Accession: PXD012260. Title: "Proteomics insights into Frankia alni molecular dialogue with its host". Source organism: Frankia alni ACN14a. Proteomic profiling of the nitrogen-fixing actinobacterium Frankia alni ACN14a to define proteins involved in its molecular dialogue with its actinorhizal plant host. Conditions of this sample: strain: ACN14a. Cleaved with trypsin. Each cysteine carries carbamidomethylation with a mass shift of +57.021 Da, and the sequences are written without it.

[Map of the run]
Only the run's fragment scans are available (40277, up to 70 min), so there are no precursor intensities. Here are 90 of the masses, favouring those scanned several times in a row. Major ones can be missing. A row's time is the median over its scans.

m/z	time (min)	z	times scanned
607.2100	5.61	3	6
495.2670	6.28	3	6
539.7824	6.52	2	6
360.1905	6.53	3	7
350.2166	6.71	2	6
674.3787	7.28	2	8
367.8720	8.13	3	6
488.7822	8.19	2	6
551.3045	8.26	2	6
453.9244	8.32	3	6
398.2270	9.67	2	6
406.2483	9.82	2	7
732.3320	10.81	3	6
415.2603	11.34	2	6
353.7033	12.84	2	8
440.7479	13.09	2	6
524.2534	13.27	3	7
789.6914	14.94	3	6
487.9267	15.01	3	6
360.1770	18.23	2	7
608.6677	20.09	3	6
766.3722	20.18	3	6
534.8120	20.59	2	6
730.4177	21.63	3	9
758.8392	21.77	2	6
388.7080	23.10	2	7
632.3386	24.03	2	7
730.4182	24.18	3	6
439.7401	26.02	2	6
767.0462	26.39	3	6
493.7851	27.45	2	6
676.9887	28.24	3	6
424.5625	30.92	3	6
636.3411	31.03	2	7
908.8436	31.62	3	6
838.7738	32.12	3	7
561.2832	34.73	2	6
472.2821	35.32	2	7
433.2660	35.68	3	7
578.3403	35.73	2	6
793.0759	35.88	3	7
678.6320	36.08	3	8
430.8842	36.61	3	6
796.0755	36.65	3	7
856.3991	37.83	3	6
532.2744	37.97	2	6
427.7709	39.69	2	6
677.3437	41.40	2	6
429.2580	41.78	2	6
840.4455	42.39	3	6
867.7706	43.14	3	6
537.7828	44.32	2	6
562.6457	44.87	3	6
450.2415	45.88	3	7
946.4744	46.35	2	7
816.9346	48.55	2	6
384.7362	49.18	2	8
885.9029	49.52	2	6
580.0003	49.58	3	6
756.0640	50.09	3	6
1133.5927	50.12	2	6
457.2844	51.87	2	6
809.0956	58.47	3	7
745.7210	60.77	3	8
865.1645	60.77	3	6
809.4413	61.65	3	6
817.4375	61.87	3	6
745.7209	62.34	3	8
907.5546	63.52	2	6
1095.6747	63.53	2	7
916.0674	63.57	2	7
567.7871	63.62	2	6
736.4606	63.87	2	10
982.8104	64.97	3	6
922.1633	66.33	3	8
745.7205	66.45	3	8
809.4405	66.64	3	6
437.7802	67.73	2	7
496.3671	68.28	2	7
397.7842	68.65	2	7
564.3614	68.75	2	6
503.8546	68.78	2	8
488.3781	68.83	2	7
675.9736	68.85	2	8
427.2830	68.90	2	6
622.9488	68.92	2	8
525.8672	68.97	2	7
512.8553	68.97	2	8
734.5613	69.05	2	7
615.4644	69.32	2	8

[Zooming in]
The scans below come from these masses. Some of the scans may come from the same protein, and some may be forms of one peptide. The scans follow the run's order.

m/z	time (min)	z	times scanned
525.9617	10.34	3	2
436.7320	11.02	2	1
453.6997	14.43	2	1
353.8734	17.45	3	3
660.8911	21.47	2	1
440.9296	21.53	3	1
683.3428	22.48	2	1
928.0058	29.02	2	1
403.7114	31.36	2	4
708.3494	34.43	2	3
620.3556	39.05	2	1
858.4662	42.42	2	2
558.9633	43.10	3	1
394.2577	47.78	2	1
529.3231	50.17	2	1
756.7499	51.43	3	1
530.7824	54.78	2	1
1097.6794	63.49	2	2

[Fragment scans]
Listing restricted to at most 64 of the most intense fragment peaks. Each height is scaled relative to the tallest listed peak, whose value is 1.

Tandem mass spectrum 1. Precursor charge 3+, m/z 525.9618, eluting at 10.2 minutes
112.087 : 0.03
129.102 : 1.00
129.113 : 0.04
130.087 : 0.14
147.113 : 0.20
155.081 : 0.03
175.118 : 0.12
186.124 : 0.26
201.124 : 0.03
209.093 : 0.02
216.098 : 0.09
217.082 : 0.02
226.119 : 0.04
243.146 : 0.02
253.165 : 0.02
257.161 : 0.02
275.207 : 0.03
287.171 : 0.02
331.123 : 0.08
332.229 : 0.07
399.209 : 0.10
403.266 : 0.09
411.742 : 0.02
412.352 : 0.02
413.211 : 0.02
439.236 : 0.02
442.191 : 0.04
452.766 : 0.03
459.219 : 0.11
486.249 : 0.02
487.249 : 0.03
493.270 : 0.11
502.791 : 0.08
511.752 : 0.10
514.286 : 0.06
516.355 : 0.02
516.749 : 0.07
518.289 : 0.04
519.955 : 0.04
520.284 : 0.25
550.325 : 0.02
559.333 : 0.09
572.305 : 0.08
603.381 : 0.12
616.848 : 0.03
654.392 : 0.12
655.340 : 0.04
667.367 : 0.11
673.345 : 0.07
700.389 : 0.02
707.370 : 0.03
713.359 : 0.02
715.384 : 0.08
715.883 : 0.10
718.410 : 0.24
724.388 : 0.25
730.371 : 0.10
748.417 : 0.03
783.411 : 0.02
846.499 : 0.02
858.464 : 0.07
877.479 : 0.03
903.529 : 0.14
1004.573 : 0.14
Best match: no reliable match

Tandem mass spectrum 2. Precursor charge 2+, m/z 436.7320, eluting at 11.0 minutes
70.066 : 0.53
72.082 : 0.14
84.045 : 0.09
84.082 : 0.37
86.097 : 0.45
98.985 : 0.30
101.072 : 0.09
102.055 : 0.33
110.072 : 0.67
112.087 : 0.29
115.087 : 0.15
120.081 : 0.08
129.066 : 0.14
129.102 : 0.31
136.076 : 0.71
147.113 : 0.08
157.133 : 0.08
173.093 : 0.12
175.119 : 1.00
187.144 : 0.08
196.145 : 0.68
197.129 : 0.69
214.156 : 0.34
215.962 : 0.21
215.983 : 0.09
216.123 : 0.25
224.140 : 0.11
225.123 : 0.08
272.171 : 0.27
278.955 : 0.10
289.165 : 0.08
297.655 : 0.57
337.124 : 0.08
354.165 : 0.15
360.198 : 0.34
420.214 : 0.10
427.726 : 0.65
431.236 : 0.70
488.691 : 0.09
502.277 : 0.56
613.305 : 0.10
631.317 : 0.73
Best match: no reliable match

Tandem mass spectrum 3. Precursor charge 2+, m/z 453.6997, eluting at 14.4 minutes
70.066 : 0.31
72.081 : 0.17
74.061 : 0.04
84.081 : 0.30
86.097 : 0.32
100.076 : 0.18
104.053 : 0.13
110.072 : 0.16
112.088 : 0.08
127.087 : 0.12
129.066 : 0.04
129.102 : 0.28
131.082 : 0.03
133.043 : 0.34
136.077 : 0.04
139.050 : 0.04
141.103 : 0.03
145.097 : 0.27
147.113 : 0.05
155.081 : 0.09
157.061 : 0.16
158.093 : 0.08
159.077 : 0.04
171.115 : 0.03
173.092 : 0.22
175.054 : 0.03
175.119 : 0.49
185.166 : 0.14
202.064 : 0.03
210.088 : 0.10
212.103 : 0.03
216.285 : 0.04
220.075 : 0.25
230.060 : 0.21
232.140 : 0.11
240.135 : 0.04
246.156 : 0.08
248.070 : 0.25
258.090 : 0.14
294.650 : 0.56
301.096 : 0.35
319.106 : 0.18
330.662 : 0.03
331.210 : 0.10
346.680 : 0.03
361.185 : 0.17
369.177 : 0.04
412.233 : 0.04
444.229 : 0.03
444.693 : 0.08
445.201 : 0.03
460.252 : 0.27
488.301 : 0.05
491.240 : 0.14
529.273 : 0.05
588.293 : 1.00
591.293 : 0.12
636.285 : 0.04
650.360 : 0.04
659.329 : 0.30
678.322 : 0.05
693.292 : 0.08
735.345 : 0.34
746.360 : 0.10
Best match: CSAPCVGR
Match confidence: 99%
Source protein: UvrABC system protein C (uvrC, Q0RH00)
Annotated peaks:
70.066 : 0.31 imm(P)
72.081 : 0.17 imm(V)
74.061 : 0.04 unknown
84.081 : 0.30 unknown
86.097 : 0.32 unknown
100.076 : 0.18 unknown
104.053 : 0.13 unknown
110.072 : 0.16 unknown
112.088 : 0.08 imm(R-NH3)
127.087 : 0.12 unknown
129.066 : 0.04 unknown
129.102 : 0.28 unknown
131.082 : 0.03 internal SA-CO
133.043 : 0.34 a1
136.077 : 0.04 unknown
139.050 : 0.04 unknown
141.103 : 0.03 unknown
145.097 : 0.27 unknown
147.113 : 0.05 unknown
155.081 : 0.09 unknown
157.061 : 0.16 unknown
158.093 : 0.08 y1-NH3
159.077 : 0.04 internal SA
171.115 : 0.03 unknown
173.092 : 0.22 unknown
175.054 : 0.03 unknown
175.119 : 0.49 y1
185.166 : 0.14 unknown
202.064 : 0.03 unknown
210.088 : 0.10 unknown
212.103 : 0.03 unknown
216.285 : 0.04 unknown
220.075 : 0.25 a2
230.060 : 0.21 b2-H2O
232.140 : 0.11 y2
240.135 : 0.04 unknown
246.156 : 0.08 unknown
248.070 : 0.25 b2
258.090 : 0.14 internal PC
294.650 : 0.56 y5(2+)
301.096 : 0.35 b3-H2O
319.106 : 0.18 b3
330.662 : 0.03 unknown
331.210 : 0.10 y3
346.680 : 0.03 unknown
361.185 : 0.17 unknown
369.177 : 0.04 unknown
412.233 : 0.04 unknown
444.229 : 0.03 unknown
444.693 : 0.08 precursor-H2O(2+)
445.201 : 0.03 unknown
460.252 : 0.27 unknown
488.301 : 0.05 unknown
491.240 : 0.14 y4
529.273 : 0.05 unknown
588.293 : 1.00 y5
591.293 : 0.12 unknown
636.285 : 0.04 unknown
650.360 : 0.04 unknown
659.329 : 0.30 y6
678.322 : 0.05 unknown
693.292 : 0.08 unknown
735.345 : 0.34 unknown
746.360 : 0.10 y7
Looks chimeric with: ATGSMVADR, charge 2, m/z 454.22; its peaks: 173.092 (b2); 361.185 (y3); 460.252 (y4); 591.293 (y5); 678.322 (y6); 735.345 (y7)

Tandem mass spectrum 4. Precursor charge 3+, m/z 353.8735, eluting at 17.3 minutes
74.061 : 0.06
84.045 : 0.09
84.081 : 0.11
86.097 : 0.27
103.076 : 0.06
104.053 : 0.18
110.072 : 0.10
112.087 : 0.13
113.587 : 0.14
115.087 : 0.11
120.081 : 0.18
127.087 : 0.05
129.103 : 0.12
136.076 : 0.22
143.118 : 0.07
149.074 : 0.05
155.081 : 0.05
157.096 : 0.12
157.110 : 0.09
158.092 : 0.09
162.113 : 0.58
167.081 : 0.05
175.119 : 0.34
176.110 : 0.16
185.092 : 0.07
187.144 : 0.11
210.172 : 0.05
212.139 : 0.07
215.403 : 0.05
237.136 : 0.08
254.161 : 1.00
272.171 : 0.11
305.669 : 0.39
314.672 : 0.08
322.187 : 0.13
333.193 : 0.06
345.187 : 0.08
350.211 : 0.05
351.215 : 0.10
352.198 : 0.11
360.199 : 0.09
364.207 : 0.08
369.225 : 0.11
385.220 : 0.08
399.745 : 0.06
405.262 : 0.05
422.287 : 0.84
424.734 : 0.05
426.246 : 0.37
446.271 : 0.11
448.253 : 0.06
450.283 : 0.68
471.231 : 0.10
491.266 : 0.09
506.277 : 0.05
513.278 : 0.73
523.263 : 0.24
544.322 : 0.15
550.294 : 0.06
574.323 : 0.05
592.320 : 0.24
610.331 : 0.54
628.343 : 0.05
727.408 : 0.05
Best match: not identified

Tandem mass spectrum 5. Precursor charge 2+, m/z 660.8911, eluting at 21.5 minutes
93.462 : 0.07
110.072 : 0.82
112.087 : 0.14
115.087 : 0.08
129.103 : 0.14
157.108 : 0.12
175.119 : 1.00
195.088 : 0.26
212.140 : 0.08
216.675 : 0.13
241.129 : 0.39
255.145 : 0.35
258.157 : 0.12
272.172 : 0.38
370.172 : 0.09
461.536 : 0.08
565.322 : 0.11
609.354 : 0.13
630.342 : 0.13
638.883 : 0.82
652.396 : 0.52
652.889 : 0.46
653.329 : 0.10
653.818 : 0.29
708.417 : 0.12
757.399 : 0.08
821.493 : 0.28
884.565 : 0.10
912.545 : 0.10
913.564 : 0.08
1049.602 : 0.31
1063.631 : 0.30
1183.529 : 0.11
Best match: TREILVVTHPR
Match confidence: 99%
Source protein: NAD kinase (nadK, Q0RFC4)
Annotated peaks:
93.462 : 0.07 unknown
110.072 : 0.82 imm(H)
112.087 : 0.14 imm(R-NH3)
115.087 : 0.08 unknown
129.103 : 0.14 unknown
157.108 : 0.12 y1-H2O
175.119 : 1.00 y1
195.088 : 0.26 unknown
212.140 : 0.08 unknown
216.675 : 0.13 unknown
241.129 : 0.39 b2-NH3
255.145 : 0.35 y2-NH3
258.157 : 0.12 b2
272.172 : 0.38 y2
370.172 : 0.09 b3-NH3
461.536 : 0.08 unknown
565.322 : 0.11 b10-NH3(2+)
609.354 : 0.13 y5
630.342 : 0.13 unknown
638.883 : 0.82 unknown
652.396 : 0.52 unknown
652.889 : 0.46 unknown
653.329 : 0.10 unknown
653.818 : 0.29 unknown
708.417 : 0.12 y6
757.399 : 0.08 unknown
821.493 : 0.28 y7
884.565 : 0.10 unknown
912.545 : 0.10 b8
913.564 : 0.08 unknown
1049.602 : 0.31 b9
1063.631 : 0.30 y9
1183.529 : 0.11 unknown

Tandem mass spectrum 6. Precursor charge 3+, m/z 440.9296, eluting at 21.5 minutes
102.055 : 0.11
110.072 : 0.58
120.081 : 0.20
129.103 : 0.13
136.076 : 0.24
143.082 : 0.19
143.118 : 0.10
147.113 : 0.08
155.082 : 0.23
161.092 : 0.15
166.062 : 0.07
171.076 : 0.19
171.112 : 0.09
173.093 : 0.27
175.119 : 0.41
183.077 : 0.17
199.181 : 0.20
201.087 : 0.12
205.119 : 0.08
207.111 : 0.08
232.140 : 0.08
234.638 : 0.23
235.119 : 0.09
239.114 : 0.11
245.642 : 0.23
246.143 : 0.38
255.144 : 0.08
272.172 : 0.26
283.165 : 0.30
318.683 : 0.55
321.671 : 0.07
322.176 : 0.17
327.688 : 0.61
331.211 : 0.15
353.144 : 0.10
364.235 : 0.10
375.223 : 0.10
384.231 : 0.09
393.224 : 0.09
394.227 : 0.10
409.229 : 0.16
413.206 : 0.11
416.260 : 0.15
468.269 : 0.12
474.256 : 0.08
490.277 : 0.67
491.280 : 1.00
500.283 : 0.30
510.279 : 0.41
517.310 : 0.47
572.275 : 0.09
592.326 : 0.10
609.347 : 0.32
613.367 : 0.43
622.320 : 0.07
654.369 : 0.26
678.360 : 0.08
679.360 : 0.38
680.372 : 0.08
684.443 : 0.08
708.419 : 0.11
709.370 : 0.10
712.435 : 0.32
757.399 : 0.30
The same neutral mass as scan 5, in a different charge state and at about the same time. Recurring here: scan 5's y1, y2, y5 and y6.
Best match: TREILVVTHPR
Match confidence: 99%
Source protein: NAD kinase (nadK, Q0RFC4)
Annotated peaks:
102.055 : 0.11 imm(E)
110.072 : 0.58 imm(H)
120.081 : 0.20 unknown
129.103 : 0.13 unknown
136.076 : 0.24 unknown
143.082 : 0.19 unknown
143.118 : 0.10 unknown
147.113 : 0.08 unknown
155.082 : 0.23 unknown
161.092 : 0.15 unknown
166.062 : 0.07 unknown
171.076 : 0.19 unknown
171.112 : 0.09 unknown
173.093 : 0.27 unknown
175.119 : 0.41 y1
183.077 : 0.17 unknown
199.181 : 0.20 unknown
201.087 : 0.12 unknown
205.119 : 0.08 y3(2+)
207.111 : 0.08 unknown
232.140 : 0.08 unknown
234.638 : 0.23 unknown
235.119 : 0.09 unknown
239.114 : 0.11 unknown
245.642 : 0.23 unknown
246.143 : 0.38 unknown
255.144 : 0.08 y2-NH3
272.172 : 0.26 y2
283.165 : 0.30 unknown
318.683 : 0.55 unknown
321.671 : 0.07 unknown
322.176 : 0.17 unknown
327.688 : 0.61 unknown
331.211 : 0.15 unknown
353.144 : 0.10 unknown
364.235 : 0.10 unknown
375.223 : 0.10 unknown
384.231 : 0.09 unknown
393.224 : 0.09 unknown
394.227 : 0.10 unknown
409.229 : 0.16 y3
413.206 : 0.11 unknown
416.260 : 0.15 unknown
468.269 : 0.12 unknown
474.256 : 0.08 unknown
490.277 : 0.67 unknown
491.280 : 1.00 unknown
500.283 : 0.30 b4
510.279 : 0.41 y4
517.310 : 0.47 unknown
572.275 : 0.09 unknown
592.326 : 0.10 y5-NH3
609.347 : 0.32 y5
613.367 : 0.43 b5
622.320 : 0.07 unknown
654.369 : 0.26 unknown
678.360 : 0.08 unknown
679.360 : 0.38 unknown
680.372 : 0.08 unknown
684.443 : 0.08 a6
708.419 : 0.11 y6
709.370 : 0.10 unknown
712.435 : 0.32 b6
757.399 : 0.30 unknown

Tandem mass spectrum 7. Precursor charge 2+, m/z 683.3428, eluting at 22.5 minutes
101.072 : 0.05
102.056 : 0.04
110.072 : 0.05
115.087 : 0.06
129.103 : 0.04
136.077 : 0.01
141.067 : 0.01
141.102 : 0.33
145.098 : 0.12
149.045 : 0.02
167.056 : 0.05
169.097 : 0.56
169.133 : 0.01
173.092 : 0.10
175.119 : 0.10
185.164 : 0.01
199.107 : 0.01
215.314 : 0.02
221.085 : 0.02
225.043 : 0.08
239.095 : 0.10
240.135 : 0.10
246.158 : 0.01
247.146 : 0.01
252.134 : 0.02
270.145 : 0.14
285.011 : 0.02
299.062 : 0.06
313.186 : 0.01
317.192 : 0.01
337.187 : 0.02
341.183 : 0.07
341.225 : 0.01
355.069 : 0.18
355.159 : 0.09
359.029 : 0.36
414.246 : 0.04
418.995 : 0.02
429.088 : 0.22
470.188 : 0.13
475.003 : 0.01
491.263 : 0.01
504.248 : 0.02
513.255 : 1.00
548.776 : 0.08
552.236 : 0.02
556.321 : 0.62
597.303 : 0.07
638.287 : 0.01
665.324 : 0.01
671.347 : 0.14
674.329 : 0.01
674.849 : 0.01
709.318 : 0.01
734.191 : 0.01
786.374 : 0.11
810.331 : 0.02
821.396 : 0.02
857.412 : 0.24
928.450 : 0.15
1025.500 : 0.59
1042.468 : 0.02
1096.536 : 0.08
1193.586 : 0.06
Best match: TAPAPAADDPAAAAR
Match confidence: 99%
Source protein: UvrABC system protein C (uvrC, Q0RH00)
Annotated peaks:
101.072 : 0.05 unknown
102.056 : 0.04 unknown
110.072 : 0.05 unknown
115.087 : 0.06 unknown
129.103 : 0.04 unknown
136.077 : 0.01 unknown
141.067 : 0.01 unknown
141.102 : 0.33 internal AP-CO
145.098 : 0.12 a2
149.045 : 0.02 unknown
167.056 : 0.05 unknown
169.097 : 0.56 internal AP
169.133 : 0.01 unknown
173.092 : 0.10 b2
175.119 : 0.10 y1
185.164 : 0.01 unknown
199.107 : 0.01 unknown
215.314 : 0.02 unknown
221.085 : 0.02 unknown
225.043 : 0.08 unknown
239.095 : 0.10 unknown
240.135 : 0.10 internal APA
246.158 : 0.01 y2
247.146 : 0.01 unknown
252.134 : 0.02 b3-H2O
270.145 : 0.14 b3
285.011 : 0.02 unknown
299.062 : 0.06 unknown
313.186 : 0.01 a4
317.192 : 0.01 y3
337.187 : 0.02 internal APAP
341.183 : 0.07 b4
341.225 : 0.01 unknown
355.069 : 0.18 unknown
355.159 : 0.09 internal PAAD
359.029 : 0.36 unknown
414.246 : 0.04 unknown
418.995 : 0.02 unknown
429.088 : 0.22 unknown
470.188 : 0.13 internal PAADD
475.003 : 0.01 unknown
491.263 : 0.01 b6-H2O
504.248 : 0.02 y11-H2O(2+)
513.255 : 1.00 y11(2+)
548.776 : 0.08 y12(2+)
552.236 : 0.02 unknown
556.321 : 0.62 y6
597.303 : 0.07 y13(2+)
638.287 : 0.01 unknown
665.324 : 0.01 unknown
671.347 : 0.14 y7
674.329 : 0.01 precursor-H2O(2+)
674.849 : 0.01 unknown
709.318 : 0.01 unknown
734.191 : 0.01 unknown
786.374 : 0.11 y8
810.331 : 0.02 unknown
821.396 : 0.02 unknown
857.412 : 0.24 y9
928.450 : 0.15 y10
1025.500 : 0.59 y11
1042.468 : 0.02 unknown
1096.536 : 0.08 y12
1193.586 : 0.06 y13

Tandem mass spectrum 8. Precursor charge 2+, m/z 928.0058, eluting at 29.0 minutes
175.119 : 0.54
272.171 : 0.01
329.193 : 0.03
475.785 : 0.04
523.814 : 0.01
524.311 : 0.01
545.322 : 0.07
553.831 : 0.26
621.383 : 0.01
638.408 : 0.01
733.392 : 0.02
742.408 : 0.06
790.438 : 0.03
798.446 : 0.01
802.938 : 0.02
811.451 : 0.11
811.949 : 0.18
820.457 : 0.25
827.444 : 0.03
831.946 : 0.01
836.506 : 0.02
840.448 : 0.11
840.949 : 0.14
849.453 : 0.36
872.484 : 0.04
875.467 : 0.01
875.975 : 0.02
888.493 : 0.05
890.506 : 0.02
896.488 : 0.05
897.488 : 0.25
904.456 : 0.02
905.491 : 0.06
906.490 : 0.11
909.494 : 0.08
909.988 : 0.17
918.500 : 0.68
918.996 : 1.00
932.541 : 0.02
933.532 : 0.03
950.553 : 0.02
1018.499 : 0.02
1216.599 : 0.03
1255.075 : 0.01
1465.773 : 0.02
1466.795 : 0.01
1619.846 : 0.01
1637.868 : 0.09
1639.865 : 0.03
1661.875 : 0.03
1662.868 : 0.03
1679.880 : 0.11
Best match: no confident match

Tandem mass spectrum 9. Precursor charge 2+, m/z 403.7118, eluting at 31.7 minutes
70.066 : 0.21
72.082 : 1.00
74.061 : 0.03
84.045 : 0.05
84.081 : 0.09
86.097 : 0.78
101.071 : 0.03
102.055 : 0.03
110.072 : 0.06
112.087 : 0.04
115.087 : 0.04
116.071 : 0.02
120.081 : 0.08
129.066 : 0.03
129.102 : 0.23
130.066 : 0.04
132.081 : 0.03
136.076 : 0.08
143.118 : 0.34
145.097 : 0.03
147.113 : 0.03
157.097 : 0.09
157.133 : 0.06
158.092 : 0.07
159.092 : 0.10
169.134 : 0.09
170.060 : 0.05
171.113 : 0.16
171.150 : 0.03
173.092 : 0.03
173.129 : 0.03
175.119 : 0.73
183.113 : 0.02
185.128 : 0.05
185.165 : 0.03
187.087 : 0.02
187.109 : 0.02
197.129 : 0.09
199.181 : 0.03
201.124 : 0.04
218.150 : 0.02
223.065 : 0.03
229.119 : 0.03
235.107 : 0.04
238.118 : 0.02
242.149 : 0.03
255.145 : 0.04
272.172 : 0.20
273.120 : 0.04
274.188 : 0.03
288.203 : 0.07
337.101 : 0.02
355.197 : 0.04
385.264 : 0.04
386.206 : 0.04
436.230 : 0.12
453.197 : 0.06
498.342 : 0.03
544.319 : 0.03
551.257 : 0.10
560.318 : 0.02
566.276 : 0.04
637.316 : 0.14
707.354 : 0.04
Best match: no confident match

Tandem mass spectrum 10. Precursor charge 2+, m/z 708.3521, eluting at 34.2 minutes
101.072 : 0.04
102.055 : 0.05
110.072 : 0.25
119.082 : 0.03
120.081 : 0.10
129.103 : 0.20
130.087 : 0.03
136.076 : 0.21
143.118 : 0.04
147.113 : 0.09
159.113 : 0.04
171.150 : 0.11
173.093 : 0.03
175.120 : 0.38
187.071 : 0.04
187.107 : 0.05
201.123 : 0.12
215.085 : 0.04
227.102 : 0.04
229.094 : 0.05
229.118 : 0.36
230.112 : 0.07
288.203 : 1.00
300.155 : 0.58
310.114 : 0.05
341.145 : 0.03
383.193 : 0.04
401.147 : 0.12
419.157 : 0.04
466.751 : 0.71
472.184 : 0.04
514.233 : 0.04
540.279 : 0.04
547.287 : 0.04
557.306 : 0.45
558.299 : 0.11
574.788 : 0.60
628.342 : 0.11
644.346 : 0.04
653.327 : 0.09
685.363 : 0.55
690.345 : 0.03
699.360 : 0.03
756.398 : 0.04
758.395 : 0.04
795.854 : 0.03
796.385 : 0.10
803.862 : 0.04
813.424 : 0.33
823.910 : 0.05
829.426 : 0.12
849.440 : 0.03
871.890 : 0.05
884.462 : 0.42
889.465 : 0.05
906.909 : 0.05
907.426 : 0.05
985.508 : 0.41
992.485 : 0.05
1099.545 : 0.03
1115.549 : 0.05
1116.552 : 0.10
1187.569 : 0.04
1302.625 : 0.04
Best match: IDAMTAQGAPGDIR
Match confidence: 99%
Source protein: Cytochrome P450 (FRAAL3923, Q0RIU9)
Annotated peaks:
101.072 : 0.04 imm(Q)
102.055 : 0.05 unknown
110.072 : 0.25 unknown
119.082 : 0.03 unknown
120.081 : 0.10 unknown
129.103 : 0.20 unknown
130.087 : 0.03 unknown
136.076 : 0.21 unknown
143.118 : 0.04 unknown
147.113 : 0.09 unknown
159.113 : 0.04 unknown
171.150 : 0.11 unknown
173.093 : 0.03 internal TA
175.120 : 0.38 y1
187.071 : 0.04 internal DA
187.107 : 0.05 unknown
201.123 : 0.12 a2
215.085 : 0.04 unknown
227.102 : 0.04 unknown
229.094 : 0.05 unknown
229.118 : 0.36 b2
230.112 : 0.07 unknown
288.203 : 1.00 y2
300.155 : 0.58 b3
310.114 : 0.05 unknown
341.145 : 0.03 internal APGD
383.193 : 0.04 internal PGDI
401.147 : 0.12 unknown
419.157 : 0.04 internal DAMT
466.751 : 0.71 unknown
472.184 : 0.04 unknown
514.233 : 0.04 b5-H2O
540.279 : 0.04 y5-NH3
547.287 : 0.04 unknown
557.306 : 0.45 y5
558.299 : 0.11 unknown
574.788 : 0.60 unknown
628.342 : 0.11 y6
644.346 : 0.04 unknown
653.327 : 0.09 unknown
685.363 : 0.55 y7
690.345 : 0.03 unknown
699.360 : 0.03 unknown
756.398 : 0.04 unknown
758.395 : 0.04 unknown
795.854 : 0.03 unknown
796.385 : 0.10 y8-NH3
803.862 : 0.04 unknown
813.424 : 0.33 y8
823.910 : 0.05 unknown
829.426 : 0.12 unknown
849.440 : 0.03 unknown
871.890 : 0.05 unknown
884.462 : 0.42 y9
889.465 : 0.05 unknown
906.909 : 0.05 unknown
907.426 : 0.05 unknown
985.508 : 0.41 y10
992.485 : 0.05 unknown
1099.545 : 0.03 unknown
1115.549 : 0.05 unknown
1116.552 : 0.10 y11
1187.569 : 0.04 y12
1302.625 : 0.04 y13

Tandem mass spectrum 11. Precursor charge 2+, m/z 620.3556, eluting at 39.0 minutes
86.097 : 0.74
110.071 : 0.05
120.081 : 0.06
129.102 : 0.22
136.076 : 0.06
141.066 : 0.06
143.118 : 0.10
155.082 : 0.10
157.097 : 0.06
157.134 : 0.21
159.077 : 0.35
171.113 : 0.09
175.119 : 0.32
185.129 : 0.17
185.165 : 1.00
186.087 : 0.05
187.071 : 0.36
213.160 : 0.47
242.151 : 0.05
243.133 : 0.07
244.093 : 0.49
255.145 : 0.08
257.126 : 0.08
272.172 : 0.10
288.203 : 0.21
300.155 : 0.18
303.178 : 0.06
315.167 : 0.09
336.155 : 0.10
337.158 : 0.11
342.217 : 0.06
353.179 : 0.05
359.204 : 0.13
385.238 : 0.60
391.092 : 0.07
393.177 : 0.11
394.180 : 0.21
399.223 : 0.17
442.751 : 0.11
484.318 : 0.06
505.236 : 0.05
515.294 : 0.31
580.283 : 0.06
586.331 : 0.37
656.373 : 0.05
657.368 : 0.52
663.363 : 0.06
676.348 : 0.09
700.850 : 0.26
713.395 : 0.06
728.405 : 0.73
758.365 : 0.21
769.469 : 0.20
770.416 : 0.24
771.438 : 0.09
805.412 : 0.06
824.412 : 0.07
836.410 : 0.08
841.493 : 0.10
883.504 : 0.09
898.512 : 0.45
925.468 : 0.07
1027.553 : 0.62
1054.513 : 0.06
Best match: VIEGLAAAGVSPR
Match confidence: 99%
Source protein: NAD kinase (nadK, Q0RFC4)
Annotated peaks:
86.097 : 0.74 imm(L/I)
110.071 : 0.05 unknown
120.081 : 0.06 unknown
129.102 : 0.22 internal GV-CO
136.076 : 0.06 unknown
141.066 : 0.06 unknown
143.118 : 0.10 internal GL-CO
155.082 : 0.10 unknown
157.097 : 0.06 internal GV
157.134 : 0.21 internal LA-CO
159.077 : 0.35 internal EG-CO
171.113 : 0.09 internal GL
175.119 : 0.32 y1
185.129 : 0.17 internal LA
185.165 : 1.00 a2
186.087 : 0.05 unknown
187.071 : 0.36 internal EG
213.160 : 0.47 b2
242.151 : 0.05 internal GLA
243.133 : 0.07 internal IE
244.093 : 0.49 unknown
255.145 : 0.08 y2-NH3
257.126 : 0.08 unknown
272.172 : 0.10 y2
288.203 : 0.21 unknown
300.155 : 0.18 internal IEG
303.178 : 0.06 unknown
315.167 : 0.09 internal AGVS
336.155 : 0.10 unknown
337.158 : 0.11 unknown
342.217 : 0.06 unknown
353.179 : 0.05 unknown
359.204 : 0.13 y3
385.238 : 0.60 unknown
391.092 : 0.07 unknown
393.177 : 0.11 unknown
394.180 : 0.21 unknown
399.223 : 0.17 b4
442.751 : 0.11 unknown
484.318 : 0.06 unknown
505.236 : 0.05 unknown
515.294 : 0.31 y5
580.283 : 0.06 unknown
586.331 : 0.37 y6
656.373 : 0.05 unknown
657.368 : 0.52 y7
663.363 : 0.06 unknown
676.348 : 0.09 unknown
700.850 : 0.26 unknown
713.395 : 0.06 unknown
728.405 : 0.73 y8
758.365 : 0.21 unknown
769.469 : 0.20 unknown
770.416 : 0.24 unknown
771.438 : 0.09 unknown
805.412 : 0.06 unknown
824.412 : 0.07 unknown
836.410 : 0.08 unknown
841.493 : 0.10 y9
883.504 : 0.09 unknown
898.512 : 0.45 y10
925.468 : 0.07 unknown
1027.553 : 0.62 y11
1054.513 : 0.06 unknown

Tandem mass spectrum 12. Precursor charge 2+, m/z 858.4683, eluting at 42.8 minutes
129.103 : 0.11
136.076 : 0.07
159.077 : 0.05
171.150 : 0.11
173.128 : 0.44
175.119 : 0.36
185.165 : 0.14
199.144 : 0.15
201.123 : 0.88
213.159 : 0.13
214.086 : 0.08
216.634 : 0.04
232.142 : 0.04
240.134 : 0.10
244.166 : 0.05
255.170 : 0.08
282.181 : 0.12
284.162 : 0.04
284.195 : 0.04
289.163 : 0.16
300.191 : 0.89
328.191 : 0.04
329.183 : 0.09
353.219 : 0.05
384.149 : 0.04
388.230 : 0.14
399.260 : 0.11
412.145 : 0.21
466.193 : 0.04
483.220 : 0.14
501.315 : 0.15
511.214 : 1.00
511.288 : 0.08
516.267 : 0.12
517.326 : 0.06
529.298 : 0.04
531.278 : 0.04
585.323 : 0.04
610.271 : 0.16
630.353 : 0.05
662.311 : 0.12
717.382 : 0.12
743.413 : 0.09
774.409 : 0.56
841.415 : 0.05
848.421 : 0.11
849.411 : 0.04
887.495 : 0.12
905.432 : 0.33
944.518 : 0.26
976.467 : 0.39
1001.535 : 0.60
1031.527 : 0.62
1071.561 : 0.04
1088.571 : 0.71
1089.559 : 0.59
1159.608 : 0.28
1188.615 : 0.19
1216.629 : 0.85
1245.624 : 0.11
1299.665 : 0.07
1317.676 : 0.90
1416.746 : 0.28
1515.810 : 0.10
Best match: TVVVTGASGGIGSEIVNR
Match confidence: 99%
Source protein: Short-chain dehydrogenase/reductase (FRAAL0420, Q0RTK3)
Annotated peaks:
129.103 : 0.11 unknown
136.076 : 0.07 unknown
159.077 : 0.05 internal TG
171.150 : 0.11 internal VV-CO
173.128 : 0.44 a2
175.119 : 0.36 y1
185.165 : 0.14 internal IV-CO
199.144 : 0.15 internal VV
201.123 : 0.88 b2
213.159 : 0.13 internal IV
214.086 : 0.08 unknown
216.634 : 0.04 unknown
232.142 : 0.04 unknown
240.134 : 0.10 unknown
244.166 : 0.05 unknown
255.170 : 0.08 unknown
282.181 : 0.12 b3-H2O
284.162 : 0.04 unknown
284.195 : 0.04 unknown
289.163 : 0.16 y2
300.191 : 0.89 b3
328.191 : 0.04 unknown
329.183 : 0.09 internal VTGA
353.219 : 0.05 unknown
384.149 : 0.04 unknown
388.230 : 0.14 y3
399.260 : 0.11 b4
412.145 : 0.21 unknown
466.193 : 0.04 unknown
483.220 : 0.14 unknown
501.315 : 0.15 y4
511.214 : 1.00 unknown
511.288 : 0.08 unknown
516.267 : 0.12 unknown
517.326 : 0.06 unknown
529.298 : 0.04 unknown
531.278 : 0.04 unknown
585.323 : 0.04 unknown
610.271 : 0.16 unknown
630.353 : 0.05 y5
662.311 : 0.12 unknown
717.382 : 0.12 y6
743.413 : 0.09 unknown
774.409 : 0.56 y7
841.415 : 0.05 unknown
848.421 : 0.11 unknown
849.411 : 0.04 unknown
887.495 : 0.12 y8
905.432 : 0.33 unknown
944.518 : 0.26 y9
976.467 : 0.39 unknown
1001.535 : 0.60 y10
1031.527 : 0.62 unknown
1071.561 : 0.04 unknown
1088.571 : 0.71 y11
1089.559 : 0.59 unknown
1159.608 : 0.28 y12
1188.615 : 0.19 unknown
1216.629 : 0.85 y13
1245.624 : 0.11 unknown
1299.665 : 0.07 y14-H2O
1317.676 : 0.90 y14
1416.746 : 0.28 y15
1515.810 : 0.10 y16

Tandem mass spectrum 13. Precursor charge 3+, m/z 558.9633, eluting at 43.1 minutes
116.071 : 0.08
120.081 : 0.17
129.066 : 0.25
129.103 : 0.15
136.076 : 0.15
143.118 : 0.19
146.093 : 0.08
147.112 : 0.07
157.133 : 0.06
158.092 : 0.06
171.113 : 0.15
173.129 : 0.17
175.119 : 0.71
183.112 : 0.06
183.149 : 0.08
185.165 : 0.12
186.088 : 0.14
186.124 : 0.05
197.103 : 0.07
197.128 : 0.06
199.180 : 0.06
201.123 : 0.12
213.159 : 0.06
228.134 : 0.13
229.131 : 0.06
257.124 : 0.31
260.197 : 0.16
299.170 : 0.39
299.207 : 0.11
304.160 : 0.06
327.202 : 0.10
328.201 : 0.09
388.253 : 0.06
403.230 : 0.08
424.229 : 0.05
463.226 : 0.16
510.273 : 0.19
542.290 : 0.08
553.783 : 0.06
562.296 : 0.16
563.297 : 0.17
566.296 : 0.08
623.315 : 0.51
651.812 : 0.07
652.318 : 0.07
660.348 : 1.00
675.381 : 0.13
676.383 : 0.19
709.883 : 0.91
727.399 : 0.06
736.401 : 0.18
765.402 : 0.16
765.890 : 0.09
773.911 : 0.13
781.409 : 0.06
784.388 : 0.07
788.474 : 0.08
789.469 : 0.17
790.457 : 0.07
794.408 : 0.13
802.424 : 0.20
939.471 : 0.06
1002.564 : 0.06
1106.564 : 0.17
Best match: AGQVGRPCLLGYIDR
Match confidence: 99%
Source protein: UvrABC system protein C (uvrC, Q0RH00)
Annotated peaks:
116.071 : 0.08 unknown
120.081 : 0.17 unknown
129.066 : 0.25 b2
129.103 : 0.15 unknown
136.076 : 0.15 imm(Y)
143.118 : 0.19 internal LG-CO
146.093 : 0.08 unknown
147.112 : 0.07 unknown
157.133 : 0.06 unknown
158.092 : 0.06 y1-NH3
171.113 : 0.15 internal LG
173.129 : 0.17 unknown
175.119 : 0.71 y1
183.112 : 0.06 unknown
183.149 : 0.08 unknown
185.165 : 0.12 unknown
186.088 : 0.14 internal GQ
186.124 : 0.05 unknown
197.103 : 0.07 unknown
197.128 : 0.06 unknown
199.180 : 0.06 unknown
201.123 : 0.12 unknown
213.159 : 0.06 unknown
228.134 : 0.13 internal QV
229.131 : 0.06 a3
257.124 : 0.31 b3
260.197 : 0.16 unknown
299.170 : 0.39 unknown
299.207 : 0.11 unknown
304.160 : 0.06 unknown
327.202 : 0.10 unknown
328.201 : 0.09 unknown
388.253 : 0.06 unknown
403.230 : 0.08 y3
424.229 : 0.05 unknown
463.226 : 0.16 unknown
510.273 : 0.19 unknown
542.290 : 0.08 unknown
553.783 : 0.06 y9(2+)
562.296 : 0.16 unknown
563.297 : 0.17 unknown
566.296 : 0.08 y4
623.315 : 0.51 y5
651.812 : 0.07 unknown
652.318 : 0.07 unknown
660.348 : 1.00 y11(2+)
675.381 : 0.13 unknown
676.383 : 0.19 unknown
709.883 : 0.91 y12(2+)
727.399 : 0.06 unknown
736.401 : 0.18 y6
765.402 : 0.16 y13-NH3(2+)
765.890 : 0.09 unknown
773.911 : 0.13 y13(2+)
781.409 : 0.06 unknown
784.388 : 0.07 unknown
788.474 : 0.08 unknown
789.469 : 0.17 unknown
790.457 : 0.07 unknown
794.408 : 0.13 unknown
802.424 : 0.20 y14(2+)
939.471 : 0.06 unknown
1002.564 : 0.06 unknown
1106.564 : 0.17 y9

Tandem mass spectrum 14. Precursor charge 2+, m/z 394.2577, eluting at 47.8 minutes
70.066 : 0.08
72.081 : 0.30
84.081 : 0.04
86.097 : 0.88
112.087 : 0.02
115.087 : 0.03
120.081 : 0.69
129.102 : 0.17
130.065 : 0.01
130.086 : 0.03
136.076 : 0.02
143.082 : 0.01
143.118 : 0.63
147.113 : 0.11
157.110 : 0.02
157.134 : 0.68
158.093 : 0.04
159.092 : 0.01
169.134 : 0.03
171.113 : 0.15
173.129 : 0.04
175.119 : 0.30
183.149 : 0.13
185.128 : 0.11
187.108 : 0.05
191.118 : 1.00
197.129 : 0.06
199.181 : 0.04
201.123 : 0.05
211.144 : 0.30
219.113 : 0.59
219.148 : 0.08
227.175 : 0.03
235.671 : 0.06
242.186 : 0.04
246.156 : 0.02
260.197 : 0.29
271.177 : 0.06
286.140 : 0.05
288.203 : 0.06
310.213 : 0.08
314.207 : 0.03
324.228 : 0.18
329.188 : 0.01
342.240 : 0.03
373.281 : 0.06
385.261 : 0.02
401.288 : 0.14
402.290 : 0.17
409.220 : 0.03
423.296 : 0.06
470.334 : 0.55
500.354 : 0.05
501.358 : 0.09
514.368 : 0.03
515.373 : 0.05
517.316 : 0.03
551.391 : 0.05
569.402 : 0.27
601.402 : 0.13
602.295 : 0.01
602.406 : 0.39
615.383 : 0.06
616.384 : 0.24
Best match: AFVPLLK
Match confidence: 99%
Source protein: Short-chain dehydrogenase/reductase (FRAAL0420, Q0RTK3)
Annotated peaks:
70.066 : 0.08 imm(P)
72.081 : 0.30 imm(V)
84.081 : 0.04 imm(K-NH3)
86.097 : 0.88 imm(L/I)
112.087 : 0.02 unknown
115.087 : 0.03 unknown
120.081 : 0.69 imm(F)
129.102 : 0.17 y1-H2O
130.065 : 0.01 unknown
130.086 : 0.03 y1-NH3
136.076 : 0.02 unknown
143.082 : 0.01 unknown
143.118 : 0.63 unknown
147.113 : 0.11 y1
157.110 : 0.02 unknown
157.134 : 0.68 unknown
158.093 : 0.04 unknown
159.092 : 0.01 unknown
169.134 : 0.03 internal VP-CO
171.113 : 0.15 unknown
173.129 : 0.04 unknown
175.119 : 0.30 unknown
183.149 : 0.13 internal PL-CO
185.128 : 0.11 unknown
187.108 : 0.05 unknown
191.118 : 1.00 a2
197.129 : 0.06 internal VP
199.181 : 0.04 internal LL-CO
201.123 : 0.05 unknown
211.144 : 0.30 internal PL
219.113 : 0.59 b2
219.148 : 0.08 unknown
227.175 : 0.03 internal LL
235.671 : 0.06 y4(2+)
242.186 : 0.04 y2-H2O
246.156 : 0.02 unknown
260.197 : 0.29 y2
271.177 : 0.06 unknown
286.140 : 0.05 unknown
288.203 : 0.06 unknown
310.213 : 0.08 internal VPL
314.207 : 0.03 unknown
324.228 : 0.18 internal PLL
329.188 : 0.01 unknown
342.240 : 0.03 unknown
373.281 : 0.06 y3
385.261 : 0.02 unknown
401.288 : 0.14 unknown
402.290 : 0.17 unknown
409.220 : 0.03 unknown
423.296 : 0.06 internal VPLL
470.334 : 0.55 y4
500.354 : 0.05 unknown
501.358 : 0.09 unknown
514.368 : 0.03 unknown
515.373 : 0.05 unknown
517.316 : 0.03 unknown
551.391 : 0.05 unknown
569.402 : 0.27 y5
601.402 : 0.13 unknown
602.295 : 0.01 unknown
602.406 : 0.39 unknown
615.383 : 0.06 unknown
616.384 : 0.24 unknown
Looks chimeric with: GLDVLLR, charge 2, m/z 393.25; its peaks: 171.113 (b2); 175.119 (y1); 286.140 (b3); 288.203 (y2); 401.288 (y3); 500.354 (y4); 615.383 (y5)

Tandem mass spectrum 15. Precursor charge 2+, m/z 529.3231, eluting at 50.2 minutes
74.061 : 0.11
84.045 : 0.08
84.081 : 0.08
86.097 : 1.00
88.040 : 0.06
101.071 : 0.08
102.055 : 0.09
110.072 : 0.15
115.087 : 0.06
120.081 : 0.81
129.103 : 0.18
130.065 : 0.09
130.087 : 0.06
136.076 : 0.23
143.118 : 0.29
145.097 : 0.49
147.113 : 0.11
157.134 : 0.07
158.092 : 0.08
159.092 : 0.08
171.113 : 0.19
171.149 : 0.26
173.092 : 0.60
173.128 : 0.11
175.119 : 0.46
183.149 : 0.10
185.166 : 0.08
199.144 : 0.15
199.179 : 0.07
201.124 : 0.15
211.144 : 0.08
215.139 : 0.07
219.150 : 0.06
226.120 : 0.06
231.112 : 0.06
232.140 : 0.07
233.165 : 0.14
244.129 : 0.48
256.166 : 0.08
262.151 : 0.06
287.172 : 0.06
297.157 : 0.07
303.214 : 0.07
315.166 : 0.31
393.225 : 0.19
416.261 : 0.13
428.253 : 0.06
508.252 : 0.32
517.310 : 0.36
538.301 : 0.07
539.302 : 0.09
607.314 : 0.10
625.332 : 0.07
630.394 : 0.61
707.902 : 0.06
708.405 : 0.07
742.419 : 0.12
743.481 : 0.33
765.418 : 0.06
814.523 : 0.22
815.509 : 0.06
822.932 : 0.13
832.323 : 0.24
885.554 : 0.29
Best match: TAAAILTALGR
Match confidence: 99%
Source protein: UvrABC system protein C (uvrC, Q0RH00)
Annotated peaks:
74.061 : 0.11 a1
84.045 : 0.08 unknown
84.081 : 0.08 unknown
86.097 : 1.00 imm(L/I)
88.040 : 0.06 unknown
101.071 : 0.08 unknown
102.055 : 0.09 unknown
110.072 : 0.15 unknown
115.087 : 0.06 unknown
120.081 : 0.81 unknown
129.103 : 0.18 unknown
130.065 : 0.09 unknown
130.087 : 0.06 unknown
136.076 : 0.23 unknown
143.118 : 0.29 internal LG-CO
145.097 : 0.49 a2
147.113 : 0.11 unknown
157.134 : 0.07 unknown
158.092 : 0.08 y1-NH3
159.092 : 0.08 unknown
171.113 : 0.19 internal LG
171.149 : 0.26 unknown
173.092 : 0.60 b2
173.128 : 0.11 unknown
175.119 : 0.46 y1
183.149 : 0.10 unknown
185.166 : 0.08 unknown
199.144 : 0.15 unknown
199.179 : 0.07 unknown
201.124 : 0.15 unknown
211.144 : 0.08 unknown
215.139 : 0.07 internal LT
219.150 : 0.06 unknown
226.120 : 0.06 b3-H2O
231.112 : 0.06 unknown
232.140 : 0.07 y2
233.165 : 0.14 unknown
244.129 : 0.48 b3
256.166 : 0.08 internal AAI
262.151 : 0.06 unknown
287.172 : 0.06 a4
297.157 : 0.07 b4-H2O
303.214 : 0.07 unknown
315.166 : 0.31 b4
393.225 : 0.19 unknown
416.261 : 0.13 y4
428.253 : 0.06 b5
508.252 : 0.32 unknown
517.310 : 0.36 y5
538.301 : 0.07 unknown
539.302 : 0.09 unknown
607.314 : 0.10 unknown
625.332 : 0.07 unknown
630.394 : 0.61 y6
707.902 : 0.06 unknown
708.405 : 0.07 unknown
742.419 : 0.12 unknown
743.481 : 0.33 y7
765.418 : 0.06 unknown
814.523 : 0.22 y8
815.509 : 0.06 unknown
822.932 : 0.13 unknown
832.323 : 0.24 unknown
885.554 : 0.29 y9

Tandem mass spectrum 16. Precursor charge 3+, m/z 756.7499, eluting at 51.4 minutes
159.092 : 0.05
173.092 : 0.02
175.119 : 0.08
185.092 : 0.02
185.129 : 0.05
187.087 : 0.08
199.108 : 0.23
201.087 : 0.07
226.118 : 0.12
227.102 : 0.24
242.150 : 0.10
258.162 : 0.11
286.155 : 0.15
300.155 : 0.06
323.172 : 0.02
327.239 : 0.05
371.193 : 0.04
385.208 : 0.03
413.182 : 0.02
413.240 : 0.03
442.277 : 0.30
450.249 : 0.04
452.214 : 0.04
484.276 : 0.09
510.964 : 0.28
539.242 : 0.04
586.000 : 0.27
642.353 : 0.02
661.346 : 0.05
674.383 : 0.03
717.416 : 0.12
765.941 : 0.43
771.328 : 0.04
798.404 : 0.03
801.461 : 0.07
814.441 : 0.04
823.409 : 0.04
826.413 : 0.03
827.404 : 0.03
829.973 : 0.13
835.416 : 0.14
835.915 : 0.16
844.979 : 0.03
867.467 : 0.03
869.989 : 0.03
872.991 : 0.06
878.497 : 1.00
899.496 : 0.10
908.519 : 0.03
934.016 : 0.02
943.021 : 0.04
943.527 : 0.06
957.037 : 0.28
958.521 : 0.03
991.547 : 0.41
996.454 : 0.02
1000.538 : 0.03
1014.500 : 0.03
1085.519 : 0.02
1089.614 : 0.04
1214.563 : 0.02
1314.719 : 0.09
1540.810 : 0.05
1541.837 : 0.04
Best match: VWPEPGAPPSLLRPVGGDAPVR via the M+1 peak
Match confidence: 90%
Source protein: Uncharacterized protein (FRAAL4361, Q0RHM3)
Annotated peaks:
159.092 : 0.05 imm(W)
173.092 : 0.02 unknown
175.119 : 0.08 y1
185.092 : 0.02 internal PS
185.129 : 0.05 unknown
187.087 : 0.08 unknown
199.108 : 0.23 internal PE-CO
201.087 : 0.07 unknown
226.118 : 0.12 internal PGA
227.102 : 0.24 internal PE
242.150 : 0.10 unknown
258.162 : 0.11 a2
286.155 : 0.15 b2
300.155 : 0.06 unknown
323.172 : 0.02 internal PGAP
327.239 : 0.05 unknown
371.193 : 0.04 unknown
385.208 : 0.03 unknown
413.182 : 0.02 internal WPE
413.240 : 0.03 unknown
442.277 : 0.30 y4
450.249 : 0.04 unknown
452.214 : 0.04 internal PEPGA
484.276 : 0.09 unknown
510.964 : 0.28 unknown
539.242 : 0.04 unknown
586.000 : 0.27 unknown
642.353 : 0.02 unknown
661.346 : 0.05 unknown
674.383 : 0.03 unknown
717.416 : 0.12 y14(2+)
765.941 : 0.43 y15(2+)
771.328 : 0.04 unknown
798.404 : 0.03 unknown
801.461 : 0.07 y16(2+)
814.441 : 0.04 unknown
823.409 : 0.04 unknown
826.413 : 0.03 unknown
827.404 : 0.03 unknown
829.973 : 0.13 y17(2+)
835.416 : 0.14 unknown
835.915 : 0.16 unknown
844.979 : 0.03 unknown
867.467 : 0.03 y9
869.989 : 0.03 y18-NH3(2+)
872.991 : 0.06 unknown
878.497 : 1.00 y18(2+)
899.496 : 0.10 unknown
908.519 : 0.03 unknown
934.016 : 0.02 y19-H2O(2+)
943.021 : 0.04 y19(2+)
943.527 : 0.06 y19(2+)+i
957.037 : 0.28 unknown
958.521 : 0.03 unknown
991.547 : 0.41 y20(2+)
996.454 : 0.02 unknown
1000.538 : 0.03 unknown
1014.500 : 0.03 unknown
1085.519 : 0.02 unknown
1089.614 : 0.04 unknown
1214.563 : 0.02 unknown
1314.719 : 0.09 unknown
1540.810 : 0.05 unknown
1541.837 : 0.04 unknown

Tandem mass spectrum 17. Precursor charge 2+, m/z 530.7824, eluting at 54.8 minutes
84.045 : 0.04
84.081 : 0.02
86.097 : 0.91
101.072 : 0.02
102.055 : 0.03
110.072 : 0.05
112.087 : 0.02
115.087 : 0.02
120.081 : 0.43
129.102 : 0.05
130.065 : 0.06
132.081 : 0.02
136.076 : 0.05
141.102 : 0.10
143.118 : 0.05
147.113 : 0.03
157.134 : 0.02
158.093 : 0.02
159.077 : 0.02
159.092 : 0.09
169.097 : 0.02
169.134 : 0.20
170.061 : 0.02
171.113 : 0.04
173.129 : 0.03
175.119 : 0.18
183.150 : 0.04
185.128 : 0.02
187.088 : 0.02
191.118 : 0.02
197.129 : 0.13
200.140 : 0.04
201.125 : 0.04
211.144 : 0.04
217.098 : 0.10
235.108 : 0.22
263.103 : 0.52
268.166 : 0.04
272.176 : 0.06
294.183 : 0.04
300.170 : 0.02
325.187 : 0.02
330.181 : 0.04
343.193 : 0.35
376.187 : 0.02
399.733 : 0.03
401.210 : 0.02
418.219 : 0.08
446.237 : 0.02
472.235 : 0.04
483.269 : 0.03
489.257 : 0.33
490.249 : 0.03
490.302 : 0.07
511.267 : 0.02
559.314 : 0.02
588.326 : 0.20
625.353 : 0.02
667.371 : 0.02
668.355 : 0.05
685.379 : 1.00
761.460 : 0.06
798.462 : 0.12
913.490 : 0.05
Best match: FDLPVAGWR
Match confidence: 99%
Source protein: NAD kinase (nadK, Q0RFC4)
Annotated peaks:
84.045 : 0.04 unknown
84.081 : 0.02 unknown
86.097 : 0.91 imm(L/I)
101.072 : 0.02 unknown
102.055 : 0.03 unknown
110.072 : 0.05 unknown
112.087 : 0.02 imm(R-NH3)
115.087 : 0.02 unknown
120.081 : 0.43 imm(F)
129.102 : 0.05 unknown
130.065 : 0.06 unknown
132.081 : 0.02 unknown
136.076 : 0.05 unknown
141.102 : 0.10 unknown
143.118 : 0.05 internal VA-CO
147.113 : 0.03 unknown
157.134 : 0.02 unknown
158.093 : 0.02 y1-NH3
159.077 : 0.02 unknown
159.092 : 0.09 imm(W)
169.097 : 0.02 unknown
169.134 : 0.20 internal PV-CO
170.061 : 0.02 unknown
171.113 : 0.04 internal VA
173.129 : 0.03 unknown
175.119 : 0.18 y1
183.150 : 0.04 internal LP-CO
185.128 : 0.02 unknown
187.088 : 0.02 unknown
191.118 : 0.02 unknown
197.129 : 0.13 internal PV
200.140 : 0.04 unknown
201.125 : 0.04 unknown
211.144 : 0.04 internal LP
217.098 : 0.10 unknown
235.108 : 0.22 a2
263.103 : 0.52 b2
268.166 : 0.04 internal PVA
272.176 : 0.06 unknown
294.183 : 0.04 unknown
300.170 : 0.02 unknown
325.187 : 0.02 internal PVAG
330.181 : 0.04 unknown
343.193 : 0.35 y6(2+)
376.187 : 0.02 b3
399.733 : 0.03 y7(2+)
401.210 : 0.02 unknown
418.219 : 0.08 y3
446.237 : 0.02 unknown
472.235 : 0.04 y4-NH3
483.269 : 0.03 unknown
489.257 : 0.33 y4
490.249 : 0.03 unknown
490.302 : 0.07 unknown
511.267 : 0.02 internal PVAGW
559.314 : 0.02 unknown
588.326 : 0.20 y5
625.353 : 0.02 unknown
667.371 : 0.02 unknown
668.355 : 0.05 y6-NH3
685.379 : 1.00 y6
761.460 : 0.06 unknown
798.462 : 0.12 y7
913.490 : 0.05 y8

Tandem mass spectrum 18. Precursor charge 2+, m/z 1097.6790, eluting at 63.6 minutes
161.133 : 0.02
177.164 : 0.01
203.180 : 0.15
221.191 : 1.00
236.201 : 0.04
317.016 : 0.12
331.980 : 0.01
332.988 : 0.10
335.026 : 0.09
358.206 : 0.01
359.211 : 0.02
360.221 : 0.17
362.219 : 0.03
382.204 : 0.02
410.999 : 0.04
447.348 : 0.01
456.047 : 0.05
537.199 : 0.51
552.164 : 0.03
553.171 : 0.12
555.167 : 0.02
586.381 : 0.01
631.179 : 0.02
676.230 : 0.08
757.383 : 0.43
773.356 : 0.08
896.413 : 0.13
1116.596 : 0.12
Best match: not identified

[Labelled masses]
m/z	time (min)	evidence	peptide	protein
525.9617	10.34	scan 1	unlabelled	-
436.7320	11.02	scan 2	unlabelled	-
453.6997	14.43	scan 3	CSAPCVGR	uvrC
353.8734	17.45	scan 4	unlabelled	-
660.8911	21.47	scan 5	TREILVVTHPR	nadK
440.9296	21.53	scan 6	TREILVVTHPR	nadK
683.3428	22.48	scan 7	TAPAPAADDPAAAAR	uvrC
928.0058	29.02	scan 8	unlabelled	-
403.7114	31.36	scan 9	unlabelled	-
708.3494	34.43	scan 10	IDAMTAQGAPGDIR	Cytochrome P450 (Q0RIU9)
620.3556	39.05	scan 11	VIEGLAAAGVSPR	nadK
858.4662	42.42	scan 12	TVVVTGASGGIGSEIVNR	Short-chain dehydrogenase/reductase (Q0RTK3)
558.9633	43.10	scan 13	AGQVGRPCLLGYIDR	uvrC
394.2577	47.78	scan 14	AFVPLLK	Short-chain dehydrogenase/reductase (Q0RTK3)
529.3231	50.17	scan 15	TAAAILTALGR	uvrC
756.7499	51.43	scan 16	VWPEPGAPPSLLRPVGGDAPVR via the M+1 peak	Uncharacterized protein (Q0RHM3)
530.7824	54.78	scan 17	FDLPVAGWR	nadK
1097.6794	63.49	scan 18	unlabelled	-

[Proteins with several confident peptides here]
- Scans 3, 7, 13 and 15: 4 peptides of UvrABC system protein C (uvrC, Q0RH00). These scans cover residues 164-186, 730-740 and 777-791 of its 802 residues.
- Scans 5, 6, 11 and 17: 3 peptides of NAD kinase (nadK, Q0RFC4). These scans cover residues 2-12, 23-35 and 282-290 of its 295 residues.
- Scans 12 and 14: 2 peptides of Short-chain dehydrogenase/reductase (FRAAL0420, Q0RTK3). These scans cover residues 16-33 and 137-143 of its 262 residues.